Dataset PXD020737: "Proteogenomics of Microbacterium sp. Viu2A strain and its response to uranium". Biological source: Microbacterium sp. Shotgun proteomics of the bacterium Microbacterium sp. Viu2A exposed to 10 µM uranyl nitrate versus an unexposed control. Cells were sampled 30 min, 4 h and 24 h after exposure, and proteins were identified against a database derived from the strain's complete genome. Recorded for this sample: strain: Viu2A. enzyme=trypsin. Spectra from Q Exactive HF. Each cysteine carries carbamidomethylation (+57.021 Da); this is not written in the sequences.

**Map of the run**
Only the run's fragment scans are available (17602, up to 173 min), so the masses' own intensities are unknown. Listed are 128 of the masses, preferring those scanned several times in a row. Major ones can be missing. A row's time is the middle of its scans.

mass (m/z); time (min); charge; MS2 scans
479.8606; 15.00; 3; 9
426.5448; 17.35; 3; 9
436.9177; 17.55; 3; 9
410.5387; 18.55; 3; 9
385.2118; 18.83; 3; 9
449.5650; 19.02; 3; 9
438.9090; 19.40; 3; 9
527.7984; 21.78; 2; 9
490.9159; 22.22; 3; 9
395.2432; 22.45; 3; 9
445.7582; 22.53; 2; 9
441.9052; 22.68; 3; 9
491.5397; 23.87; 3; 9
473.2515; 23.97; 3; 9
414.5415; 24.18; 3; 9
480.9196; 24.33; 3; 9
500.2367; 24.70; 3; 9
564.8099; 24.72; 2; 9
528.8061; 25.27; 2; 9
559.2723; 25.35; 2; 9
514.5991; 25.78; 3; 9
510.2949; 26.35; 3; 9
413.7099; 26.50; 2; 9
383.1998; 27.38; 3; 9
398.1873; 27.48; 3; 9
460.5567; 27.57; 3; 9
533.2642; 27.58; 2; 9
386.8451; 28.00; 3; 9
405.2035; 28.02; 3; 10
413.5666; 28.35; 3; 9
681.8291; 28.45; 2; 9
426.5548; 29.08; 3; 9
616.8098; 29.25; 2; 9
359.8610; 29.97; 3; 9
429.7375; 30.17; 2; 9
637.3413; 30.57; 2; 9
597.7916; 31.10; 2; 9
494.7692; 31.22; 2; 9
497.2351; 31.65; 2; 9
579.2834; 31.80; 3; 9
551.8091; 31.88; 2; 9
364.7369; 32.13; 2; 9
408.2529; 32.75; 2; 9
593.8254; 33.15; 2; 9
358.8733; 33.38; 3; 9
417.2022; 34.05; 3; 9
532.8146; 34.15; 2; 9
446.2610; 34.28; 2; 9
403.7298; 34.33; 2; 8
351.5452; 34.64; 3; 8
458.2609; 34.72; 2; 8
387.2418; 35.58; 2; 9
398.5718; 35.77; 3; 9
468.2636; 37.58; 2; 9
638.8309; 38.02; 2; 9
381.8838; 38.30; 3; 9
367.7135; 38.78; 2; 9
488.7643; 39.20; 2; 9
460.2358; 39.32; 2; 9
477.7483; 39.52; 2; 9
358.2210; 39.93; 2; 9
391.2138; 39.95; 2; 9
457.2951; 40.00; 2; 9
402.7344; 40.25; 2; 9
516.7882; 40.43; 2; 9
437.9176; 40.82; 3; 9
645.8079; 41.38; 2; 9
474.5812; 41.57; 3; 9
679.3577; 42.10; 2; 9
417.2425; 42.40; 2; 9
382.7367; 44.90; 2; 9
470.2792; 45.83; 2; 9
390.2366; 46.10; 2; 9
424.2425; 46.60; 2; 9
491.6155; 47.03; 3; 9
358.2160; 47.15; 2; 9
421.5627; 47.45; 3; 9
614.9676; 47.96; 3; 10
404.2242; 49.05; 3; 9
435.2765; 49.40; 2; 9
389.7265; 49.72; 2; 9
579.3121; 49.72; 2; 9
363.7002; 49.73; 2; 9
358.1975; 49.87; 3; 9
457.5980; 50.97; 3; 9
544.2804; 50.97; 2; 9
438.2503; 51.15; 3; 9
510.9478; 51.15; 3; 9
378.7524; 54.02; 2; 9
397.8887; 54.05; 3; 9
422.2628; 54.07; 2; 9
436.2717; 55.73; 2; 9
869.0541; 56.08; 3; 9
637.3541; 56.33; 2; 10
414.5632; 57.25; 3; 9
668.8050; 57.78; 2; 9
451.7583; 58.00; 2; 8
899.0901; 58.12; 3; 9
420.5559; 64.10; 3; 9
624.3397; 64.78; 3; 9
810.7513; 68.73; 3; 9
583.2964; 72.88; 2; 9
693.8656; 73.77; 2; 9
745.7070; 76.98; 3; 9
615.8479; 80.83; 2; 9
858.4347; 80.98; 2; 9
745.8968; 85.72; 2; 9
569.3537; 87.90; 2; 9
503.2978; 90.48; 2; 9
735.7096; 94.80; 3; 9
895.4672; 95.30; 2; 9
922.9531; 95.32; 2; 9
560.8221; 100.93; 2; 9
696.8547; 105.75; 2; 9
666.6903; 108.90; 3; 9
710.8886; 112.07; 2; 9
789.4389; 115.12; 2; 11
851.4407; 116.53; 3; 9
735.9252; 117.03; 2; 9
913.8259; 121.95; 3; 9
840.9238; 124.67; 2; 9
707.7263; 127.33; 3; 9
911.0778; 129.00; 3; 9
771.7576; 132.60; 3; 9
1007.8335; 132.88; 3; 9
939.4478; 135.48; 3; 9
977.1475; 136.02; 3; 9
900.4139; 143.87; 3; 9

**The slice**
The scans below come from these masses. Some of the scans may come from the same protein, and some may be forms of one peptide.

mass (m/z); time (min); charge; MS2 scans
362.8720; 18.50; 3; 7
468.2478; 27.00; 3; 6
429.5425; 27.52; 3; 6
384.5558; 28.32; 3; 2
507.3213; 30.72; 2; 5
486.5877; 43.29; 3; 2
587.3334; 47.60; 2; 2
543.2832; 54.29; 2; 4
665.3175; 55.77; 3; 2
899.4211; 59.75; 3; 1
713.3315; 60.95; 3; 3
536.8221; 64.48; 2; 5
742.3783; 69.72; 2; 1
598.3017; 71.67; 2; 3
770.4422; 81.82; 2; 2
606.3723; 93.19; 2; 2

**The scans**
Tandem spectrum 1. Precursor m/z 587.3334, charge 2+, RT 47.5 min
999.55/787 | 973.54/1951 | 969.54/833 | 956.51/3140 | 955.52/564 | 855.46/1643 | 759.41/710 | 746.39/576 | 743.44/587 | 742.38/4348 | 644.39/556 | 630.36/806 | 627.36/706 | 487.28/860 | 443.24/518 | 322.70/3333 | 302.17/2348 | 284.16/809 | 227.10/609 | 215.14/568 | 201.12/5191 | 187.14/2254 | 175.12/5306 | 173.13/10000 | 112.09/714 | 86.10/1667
Interpreted peaks: 175.12 (y1 +R) | 644.39 (y5) | 322.70 (y5^2) | 759.41 (y6 +D) | 973.54 (y8 +TI) | 487.28 (y8^2) | 201.12 (b2 +SI) | 302.17 (b3 +T) | 999.55 (b9) | 443.24 (y3-NH3) | 627.36 (y5-NH3) | 742.38 (y6-NH3) | 855.46 (y7-NH3) | 955.52 (y8-H2O) | 956.51 (y8-NH3) | 284.16 (b3-H2O) | 173.13 (a2) | 187.14 (IT-CO internal) | 215.14 (IT internal) | 86.10 (imm(L/I)) | 112.09 (imm(R-NH3))
ID: SITIDAIRER (confident)
Protein: Catalase (NMQ05_17620, A0ACD4B5A3, Microbacterium maritypicum)

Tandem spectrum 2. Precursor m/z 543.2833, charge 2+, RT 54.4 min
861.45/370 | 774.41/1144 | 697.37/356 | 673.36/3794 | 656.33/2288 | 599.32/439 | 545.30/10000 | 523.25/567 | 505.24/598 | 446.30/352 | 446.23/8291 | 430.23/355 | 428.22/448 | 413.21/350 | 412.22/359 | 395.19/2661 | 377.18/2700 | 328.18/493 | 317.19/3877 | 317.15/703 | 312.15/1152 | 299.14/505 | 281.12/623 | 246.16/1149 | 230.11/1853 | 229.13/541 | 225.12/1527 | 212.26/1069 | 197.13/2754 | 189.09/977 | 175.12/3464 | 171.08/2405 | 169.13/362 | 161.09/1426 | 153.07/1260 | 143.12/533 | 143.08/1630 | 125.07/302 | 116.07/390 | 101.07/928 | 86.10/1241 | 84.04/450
Interpreted peaks: 175.12 (y1 +R) | 246.16 (y2 +A) | 317.19 (y3 +A) | 446.23 (y4 +E) | 545.30 (y5 +V) | 673.36 (y6 +Q) | 774.41 (y7 +T) | 861.45 (y8 +S) | 225.12 (b2 +[-17.0265]-QL) | 312.15 (b3 +S) | 413.21 (b4 +T) | 229.13 (y2-NH3) | 428.22 (y4-H2O) | 656.33 (y6-NH3) | 328.18 (y6-H2O^2) | 395.19 (b4-H2O) | 523.25 (b5-H2O) | 84.04 (a1) | 197.13 (a2) | 143.08 (AA internal) | 161.09 (ST-CO internal) | 171.08 (ST-H2O internal) | 189.09 (ST internal) | 230.11 (TQ internal) | 430.23 (LSTQ internal) | 86.10 (imm(L/I)) | 101.07 (imm(Q))
ID: [-17.0265]-QLSTQVEAAR (confident)
Protein: Sugar ABC transporter substrate-binding protein (xylF, A0A4Y4BA09, Microbacterium maritypicum)

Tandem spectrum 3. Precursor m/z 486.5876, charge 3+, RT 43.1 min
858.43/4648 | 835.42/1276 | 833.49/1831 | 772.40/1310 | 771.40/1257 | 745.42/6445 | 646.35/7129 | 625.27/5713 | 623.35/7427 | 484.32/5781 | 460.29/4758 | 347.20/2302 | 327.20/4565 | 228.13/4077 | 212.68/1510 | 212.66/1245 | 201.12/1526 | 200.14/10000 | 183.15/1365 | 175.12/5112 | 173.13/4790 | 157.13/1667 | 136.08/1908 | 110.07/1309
Interpreted peaks: 175.12 (y1 +R) | 347.20 (y3 +TA) | 460.29 (y4 +L) | 623.35 (y5 +Y) | 833.49 (y7 +PL) | 625.27 (b5) | 110.07 (imm(H)) | 136.08 (imm(Y))
ID: TRHDDPLYLTAR (probable)
Protein: TIGR00730 family Rossman fold protein (PWF71_09855, A0AAJ5V9K5, Microbacterium maritypicum)

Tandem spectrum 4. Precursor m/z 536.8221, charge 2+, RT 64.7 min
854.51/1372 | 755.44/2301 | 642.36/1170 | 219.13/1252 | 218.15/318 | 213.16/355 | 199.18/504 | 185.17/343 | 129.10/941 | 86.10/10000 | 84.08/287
Interpreted peaks: 219.13 (y2 +LS) | 642.36 (b6) | 755.44 (b7 +L) | 854.51 (b8 +V) | 185.17 (LV-CO internal) | 213.16 (LV internal) | 84.08 (imm(K-NH3)) | 86.10 (imm(L/I))
ID: KQTNGLLVLS (probable)
Protein: Superoxide dismutase (NMQ05_07460, A0ACD4B9N3, Microbacterium maritypicum)

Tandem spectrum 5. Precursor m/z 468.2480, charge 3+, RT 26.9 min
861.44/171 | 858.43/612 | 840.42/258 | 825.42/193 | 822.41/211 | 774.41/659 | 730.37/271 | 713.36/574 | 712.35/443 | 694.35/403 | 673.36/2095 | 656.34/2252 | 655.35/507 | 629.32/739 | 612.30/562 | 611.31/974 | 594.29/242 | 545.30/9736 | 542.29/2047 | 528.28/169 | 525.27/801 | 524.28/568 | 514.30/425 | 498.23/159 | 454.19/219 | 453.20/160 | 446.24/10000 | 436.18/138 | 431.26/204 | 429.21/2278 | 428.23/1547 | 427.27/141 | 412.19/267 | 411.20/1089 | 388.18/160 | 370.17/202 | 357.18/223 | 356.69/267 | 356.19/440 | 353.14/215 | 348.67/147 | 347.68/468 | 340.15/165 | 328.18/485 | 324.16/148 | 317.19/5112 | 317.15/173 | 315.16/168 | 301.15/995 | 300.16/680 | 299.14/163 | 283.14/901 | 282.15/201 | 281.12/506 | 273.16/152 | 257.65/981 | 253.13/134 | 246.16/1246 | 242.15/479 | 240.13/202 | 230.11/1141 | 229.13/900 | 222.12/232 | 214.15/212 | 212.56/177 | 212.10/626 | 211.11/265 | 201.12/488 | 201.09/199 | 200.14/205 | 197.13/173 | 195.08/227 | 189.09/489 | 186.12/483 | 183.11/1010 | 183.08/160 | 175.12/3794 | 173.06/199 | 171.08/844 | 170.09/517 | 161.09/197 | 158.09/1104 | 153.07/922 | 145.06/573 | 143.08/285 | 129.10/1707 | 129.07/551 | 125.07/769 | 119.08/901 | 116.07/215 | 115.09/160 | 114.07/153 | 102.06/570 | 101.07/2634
Relative to scan 2, this peptide measures about 317.17 Da heavier. Shared peaks include scan 2's y1, y2, y3, y4, y5, y6, y7 and y8. Moved by the same mass: scan 2's b2 to 542.29 (b5 here), b3 to 629.32 (b6 here), b4 to 730.37 (b7 here).
Interpreted peaks: 175.12 (y1 +R) | 246.16 (y2 +A) | 317.19 (y3 +A) | 446.24 (y4 +E) | 545.30 (y5 +V) | 273.16 (y5^2) | 673.36 (y6 +Q) | 774.41 (y7 +T) | 861.44 (y8 +S) | 173.06 (b2 +DG) | 301.15 (b3 +K) | 429.21 (b4 +Q) | 542.29 (b5 +L) | 629.32 (b6 +S) | 315.16 (b6^2) | 730.37 (b7 +T) | 858.43 (b8 +Q) | 158.09 (y1-NH3) | 229.13 (y2-NH3) | 428.23 (y4-H2O) | 528.28 (y5-NH3) | 655.35 (y6-H2O) | 656.34 (y6-NH3) | 328.18 (y6-H2O^2) | 283.14 (b3-H2O) | 411.20 (b4-H2O) | 524.28 (b5-H2O) | 525.27 (b5-NH3) | 611.31 (b6-H2O) | 612.30 (b6-NH3) | 712.35 (b7-H2O) | 356.69 (b7-H2O^2) | 357.18 (b7-NH3^2) | 840.42 (b8-H2O) | 145.06 (a2) | 115.09 (AA-CO internal) | 143.08 (AA internal) | 161.09 (ST-CO internal) | 171.08 (ST-H2O internal) | 183.08 (EA-H2O internal) | 183.11 (LS-H2O internal) | 186.12 (GK internal) | 189.09 (ST internal) | 201.09 (EA internal) | 201.12 (LS internal) | 212.10 (TQ-H2O internal) | 214.15 (QL-CO internal) | 230.11 (TQ internal) | 242.15 (QL internal) | 427.27 (GKQL internal) | 101.07 (imm(Q)) | 102.06 (imm(E))
ID: DGKQLSTQVEAAR (confident)
Protein: Sugar ABC transporter substrate-binding protein (xylF, A0A4Y4BA09, Microbacterium maritypicum)

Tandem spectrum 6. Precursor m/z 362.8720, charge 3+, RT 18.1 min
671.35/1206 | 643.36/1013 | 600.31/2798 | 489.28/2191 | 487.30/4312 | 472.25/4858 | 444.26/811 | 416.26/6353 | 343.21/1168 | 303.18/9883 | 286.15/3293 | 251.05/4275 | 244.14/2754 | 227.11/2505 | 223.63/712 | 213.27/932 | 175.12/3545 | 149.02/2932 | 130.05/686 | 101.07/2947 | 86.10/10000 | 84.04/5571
Interpreted peaks: 175.12 (y1 +R) | 303.18 (y2 +Q) | 416.26 (y3 +I) | 487.30 (y4 +A) | 244.14 (b2 +SR) | 343.21 (b3 +V) | 472.25 (b4 +E) | 600.31 (b5 +Q) | 671.35 (b6 +A) | 286.15 (y2-NH3) | 227.11 (b2-NH3) | 444.26 (a4) | 84.04 (imm(E-H2O)) | 86.10 (imm(L/I)) | 101.07 (imm(Q))
ID: SRVEQAIQR (confident)
Protein: Tryptophan synthase alpha chain (trpA, A0AAJ5VEB7, Microbacterium maritypicum)

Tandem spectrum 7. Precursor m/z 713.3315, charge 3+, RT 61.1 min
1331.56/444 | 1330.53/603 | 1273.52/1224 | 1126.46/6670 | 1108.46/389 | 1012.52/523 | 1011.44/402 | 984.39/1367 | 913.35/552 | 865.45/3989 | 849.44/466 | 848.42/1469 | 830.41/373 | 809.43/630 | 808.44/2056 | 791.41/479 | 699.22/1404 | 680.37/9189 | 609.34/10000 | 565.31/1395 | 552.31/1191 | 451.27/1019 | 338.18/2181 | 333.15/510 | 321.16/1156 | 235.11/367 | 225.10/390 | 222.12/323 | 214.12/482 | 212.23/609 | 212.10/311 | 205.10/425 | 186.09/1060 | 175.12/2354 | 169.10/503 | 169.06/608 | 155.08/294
Interpreted peaks: 175.12 (y1 +R) | 338.18 (y2 +Y) | 451.27 (y3 +L) | 552.31 (y4 +T) | 609.34 (y5 +G) | 680.37 (y6 +A) | 808.44 (y7 +Q) | 865.45 (y8 +G) | 1012.52 (y9 +F) | 214.12 (b3 +AAA) | 565.31 (b6 +TLH) | 1011.44 (b10) | 1126.46 (b11 +D) | 1273.52 (b12 +F) | 1330.53 (b13 +G) | 321.16 (y2-NH3) | 791.41 (y7-NH3) | 848.42 (y8-NH3) | 1108.46 (b11-H2O) | 186.09 (GQ internal) | 205.10 (FG internal) | 225.10 (HS internal) | 333.15 (FGQ internal)
ID: AAATLHSEDDDFGQAGTLYR (confident)
Protein: Catalase (NMQ05_17620, A0ACD4B5A3, Microbacterium maritypicum)

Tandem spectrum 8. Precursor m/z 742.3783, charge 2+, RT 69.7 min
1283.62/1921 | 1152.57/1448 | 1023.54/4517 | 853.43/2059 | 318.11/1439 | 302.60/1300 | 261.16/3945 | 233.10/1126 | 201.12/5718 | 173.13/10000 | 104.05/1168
Interpreted peaks: 261.16 (y2 +NK) | 853.43 (y7) | 1023.54 (y9 +GI) | 1283.62 (y11 +ME) | 201.12 (b2 +SI) | 173.13 (a2) | 318.11 (MEG internal) | 104.05 (imm(M))
ID: SIMEGIQYSTINK (probable)
Protein: Sugar ABC transporter substrate-binding protein (xylF, A0A4Y4BA09, Microbacterium maritypicum)

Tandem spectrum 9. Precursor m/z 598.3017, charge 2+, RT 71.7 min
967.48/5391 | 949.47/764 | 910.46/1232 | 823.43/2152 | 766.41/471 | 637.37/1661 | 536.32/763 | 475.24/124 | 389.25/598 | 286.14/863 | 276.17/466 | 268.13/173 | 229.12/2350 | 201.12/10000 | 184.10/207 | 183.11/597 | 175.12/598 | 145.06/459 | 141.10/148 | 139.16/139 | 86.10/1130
Interpreted peaks: 175.12 (y1 +R) | 276.17 (y2 +T) | 389.25 (y3 +L) | 536.32 (y4 +F) | 637.37 (y5 +T) | 766.41 (y6 +E) | 823.43 (y7 +G) | 910.46 (y8 +S) | 967.48 (y9 +G) | 229.12 (b2 +DL) | 286.14 (b3 +G) | 949.47 (y9-H2O) | 475.24 (y9-H2O^2) | 268.13 (b3-H2O) | 201.12 (a2) | 145.06 (GS internal) | 86.10 (imm(L/I))
ID: DLGSGETFLTR (confident)
Protein: Large ribosomal subunit protein bL31B (rpmE2, A0A4Y4B7S2, Microbacterium maritypicum)

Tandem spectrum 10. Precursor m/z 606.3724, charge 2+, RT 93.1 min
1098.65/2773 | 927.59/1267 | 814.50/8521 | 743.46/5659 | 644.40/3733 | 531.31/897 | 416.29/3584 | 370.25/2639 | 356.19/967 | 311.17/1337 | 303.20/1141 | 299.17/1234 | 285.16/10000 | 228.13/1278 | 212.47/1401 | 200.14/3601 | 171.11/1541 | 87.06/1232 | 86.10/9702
Interpreted peaks: 303.20 (y3 +GVK) | 416.29 (y4 +L) | 531.31 (y5 +D) | 644.40 (y6 +L) | 743.46 (y7 +V) | 814.50 (y8 +A) | 927.59 (y9 +L) | 1098.65 (y11 +GN) | 171.11 (b2 +IG) | 285.16 (b3 +N) | 200.14 (NL-CO internal) | 228.13 (NL internal) | 299.17 (NLA internal) | 356.19 (GNLA internal) | 86.10 (imm(L/I)) | 87.06 (imm(N))
ID: IGNLAVLDLGVK (probable) or LGNLAVLDLGVK (unlikely)
Protein: Carbamoyl phosphate synthase small chain (carA, A0AAD3X6U0, Microbacterium maritypicum)

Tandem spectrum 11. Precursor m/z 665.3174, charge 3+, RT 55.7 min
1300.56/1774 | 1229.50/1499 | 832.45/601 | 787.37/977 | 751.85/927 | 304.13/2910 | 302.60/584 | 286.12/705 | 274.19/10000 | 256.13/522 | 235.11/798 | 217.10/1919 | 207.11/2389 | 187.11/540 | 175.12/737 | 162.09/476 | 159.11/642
Interpreted peaks: 175.12 (y1 +R) | 274.19 (y2 +V) | 832.45 (y6) | 751.85 (y13^2) | 787.37 (y14^2 +A) | 235.11 (b2 +FS) | 217.10 (b2-H2O) | 304.13 (b3-H2O) | 207.11 (a2) | 159.11 (SV-CO internal) | 187.11 (SV internal)
ID: FSSVAGEQGSPDTWRDVR (probable)
Protein: Catalase (NMQ05_17620, A0ACD4B5A3, Microbacterium maritypicum)

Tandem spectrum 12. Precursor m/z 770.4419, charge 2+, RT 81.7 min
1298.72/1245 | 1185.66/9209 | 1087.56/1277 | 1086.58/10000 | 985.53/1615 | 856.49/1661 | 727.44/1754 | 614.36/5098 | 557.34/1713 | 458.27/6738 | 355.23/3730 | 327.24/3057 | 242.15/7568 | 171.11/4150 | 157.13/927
Interpreted peaks: 458.27 (y4) | 557.34 (y5 +V) | 614.36 (y6 +G) | 727.44 (y7 +L) | 856.49 (y8 +E) | 985.53 (y9 +E) | 1086.58 (y10 +T) | 1185.66 (y11 +V) | 1298.72 (y12 +I) | 171.11 (b2 +VA) | 242.15 (b3 +A) | 355.23 (b4 +I) | 327.24 (a4)
ID: VAAIVTEELGVPVSR (confident)
Protein: Hydantoinase/oxoprolinase family protein (NMQ05_01575, A0ACD4B727, Microbacterium maritypicum)

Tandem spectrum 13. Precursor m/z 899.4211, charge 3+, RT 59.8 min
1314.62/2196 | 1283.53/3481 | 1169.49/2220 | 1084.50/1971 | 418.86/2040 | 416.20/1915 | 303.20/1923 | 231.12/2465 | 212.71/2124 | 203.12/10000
Interpreted peaks: 303.20 (y3 +GVK) | 1169.49 (y10) | 1283.53 (y11 +N) | 231.12 (b2 +MV) | 416.20 (b4 +GQ) | 1314.62 (b12) | 203.12 (a2)
ID: MVGQLQKGEEVDVNDTEQYDN[+0.9840]GVK (probable)
Protein: Sugar ABC transporter substrate-binding protein (xylF, A0A4Y4BA09, Microbacterium maritypicum)

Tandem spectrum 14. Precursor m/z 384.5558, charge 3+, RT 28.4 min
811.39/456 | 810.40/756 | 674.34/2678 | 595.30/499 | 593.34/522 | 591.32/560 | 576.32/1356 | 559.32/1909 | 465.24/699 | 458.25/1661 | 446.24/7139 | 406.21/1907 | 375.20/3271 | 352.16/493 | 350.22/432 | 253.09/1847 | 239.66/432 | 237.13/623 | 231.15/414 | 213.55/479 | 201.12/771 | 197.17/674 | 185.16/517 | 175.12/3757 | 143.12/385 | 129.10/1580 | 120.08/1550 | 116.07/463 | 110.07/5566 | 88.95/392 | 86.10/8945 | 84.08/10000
Interpreted peaks: 175.12 (y1 +R) | 375.20 (y3 +AE) | 446.24 (y4 +A) | 559.32 (y5 +I) | 674.34 (y6 +D) | 406.21 (y7^2 +H) | 239.66 (b4^2) | 593.34 (b5 +D) | 231.15 (b4-NH3^2) | 576.32 (b5-NH3) | 237.13 (VH internal) | 253.09 (HD internal) | 350.22 (LVH internal) | 352.16 (VHD internal) | 465.24 (LVHD internal) | 84.08 (imm(K-NH3)) | 86.10 (imm(L/I)) | 110.07 (imm(H))
ID: KLVHDIAAER (confident)
Protein: DNA-binding protein (NMQ05_18220, A0ACD4B6Q7, Microbacterium maritypicum)

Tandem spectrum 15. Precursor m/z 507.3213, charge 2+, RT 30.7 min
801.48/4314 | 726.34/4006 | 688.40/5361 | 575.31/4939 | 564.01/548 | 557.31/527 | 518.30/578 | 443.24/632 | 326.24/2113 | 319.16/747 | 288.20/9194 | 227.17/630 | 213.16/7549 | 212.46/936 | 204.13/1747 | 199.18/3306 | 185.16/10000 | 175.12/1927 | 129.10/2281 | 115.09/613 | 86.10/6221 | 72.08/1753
Interpreted peaks: 204.13 (y2 +GK) | 319.16 (y3 +D) | 518.30 (y5 +AK) | 575.31 (y6 +G) | 688.40 (y7 +I) | 801.48 (y8 +I) | 213.16 (b2 +VI) | 326.24 (b3 +I) | 129.10 (y1-H2O) | 557.31 (y6-H2O) | 185.16 (a2) | 199.18 (II-CO internal) | 227.17 (II internal) | 72.08 (imm(V)) | 86.10 (imm(L/I))
ID: VIIIGAKDGK (confident)
Protein: Sugar ABC transporter substrate-binding protein (xylF, A0A4Y4BA09, Microbacterium maritypicum)

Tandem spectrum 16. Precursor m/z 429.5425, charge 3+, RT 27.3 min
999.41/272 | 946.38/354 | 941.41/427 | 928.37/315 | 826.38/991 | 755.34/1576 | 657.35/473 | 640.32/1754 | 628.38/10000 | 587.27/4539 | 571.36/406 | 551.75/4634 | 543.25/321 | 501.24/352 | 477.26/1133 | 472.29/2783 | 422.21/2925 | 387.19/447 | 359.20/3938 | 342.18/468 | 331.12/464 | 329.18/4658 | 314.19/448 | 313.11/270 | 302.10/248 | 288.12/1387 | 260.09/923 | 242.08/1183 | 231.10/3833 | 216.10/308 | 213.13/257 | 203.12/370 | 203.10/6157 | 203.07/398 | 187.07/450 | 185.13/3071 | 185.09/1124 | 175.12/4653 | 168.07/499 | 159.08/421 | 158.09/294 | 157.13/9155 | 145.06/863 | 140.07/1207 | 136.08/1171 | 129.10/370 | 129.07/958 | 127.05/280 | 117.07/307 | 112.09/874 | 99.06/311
Interpreted peaks: 175.12 (y1 +R) | 657.35 (y4 +YYR) | 422.21 (y6^2 +AD) | 551.75 (y9^2 +GSD) | 587.27 (y10^2 +A) | 185.13 (b2 +LA) | 158.09 (y1-NH3) | 314.19 (y2-NH3) | 477.26 (y3-NH3) | 640.32 (y4-NH3) | 755.34 (y5-NH3) | 826.38 (y6-NH3) | 941.41 (y7-NH3) | 157.13 (a2) | 117.07 (GS-CO internal) | 127.05 (GS-H2O internal) | 129.07 (AG internal) | 145.06 (GS internal) | 159.08 (DA-CO internal) | 187.07 (DA internal) | 203.07 (SD internal) | 216.10 (AGS internal) | 242.08 (GSD-H2O internal) | 260.09 (GSD internal) | 302.10 (DAD internal) | 331.12 (AGSD internal) | 112.09 (imm(R-NH3)) | 136.08 (imm(Y))
ID: LAGSDADYYRR (confident)
Protein: Catalase (NMQ05_17620, A0ACD4B5A3, Microbacterium maritypicum)
Probably co-isolated: TEGVIPSR, 2+, precursor 429.74. Ions: 231.10 (b2) | 288.12 (b3) | 359.20 (y3) | 387.19 (b4) | 472.29 (y4) | 571.36 (y5) | 628.38 (y6)

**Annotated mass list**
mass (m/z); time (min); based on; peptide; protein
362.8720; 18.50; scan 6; SRVEQAIQR; trpA
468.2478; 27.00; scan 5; DGKQLSTQVEAAR; xylF
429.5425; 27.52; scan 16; LAGSDADYYRR; Catalase (A0ACD4B5A3)
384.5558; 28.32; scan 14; KLVHDIAAER; DNA-binding protein (A0ACD4B6Q7)
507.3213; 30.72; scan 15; VIIIGAKDGK; xylF
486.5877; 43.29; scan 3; TRHDDPLYLTAR; TIGR00730 family Rossman fold protein (A0AAJ5V9K5)
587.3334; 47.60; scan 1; SITIDAIRER; Catalase (A0ACD4B5A3)
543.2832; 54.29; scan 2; [-17.0265]-QLSTQVEAAR; xylF
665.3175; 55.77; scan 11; FSSVAGEQGSPDTWRDVR; Catalase (A0ACD4B5A3)
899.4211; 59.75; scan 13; MVGQLQKGEEVDVNDTEQYDN[+0.9840]GVK; xylF
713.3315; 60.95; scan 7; AAATLHSEDDDFGQAGTLYR; Catalase (A0ACD4B5A3)
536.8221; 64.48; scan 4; KQTNGLLVLS; Superoxide dismutase (A0ACD4B9N3)
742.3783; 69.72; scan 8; SIMEGIQYSTINK; xylF
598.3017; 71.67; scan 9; DLGSGETFLTR; rpmE2
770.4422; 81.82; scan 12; VAAIVTEELGVPVSR; Hydantoinase/oxoprolinase family protein (A0ACD4B727)
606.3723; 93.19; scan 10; IGNLAVLDLGVK; carA

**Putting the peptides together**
- Scans 1, 7, 11 and 16: 4 peptides of Catalase (NMQ05_17620, A0ACD4B5A3, Microbacterium maritypicum). These scans cover residues 91-108, 231-241, 414-433 and 454-463 of its 483 residues.
- Scans 2, 5, 8, 13 and 15: 5 peptides of Sugar ABC transporter substrate-binding protein (xylF, A0A4Y4BA09, Microbacterium maritypicum). These scans cover residues 105-124, 289-301 and 313-336 of its 371 residues.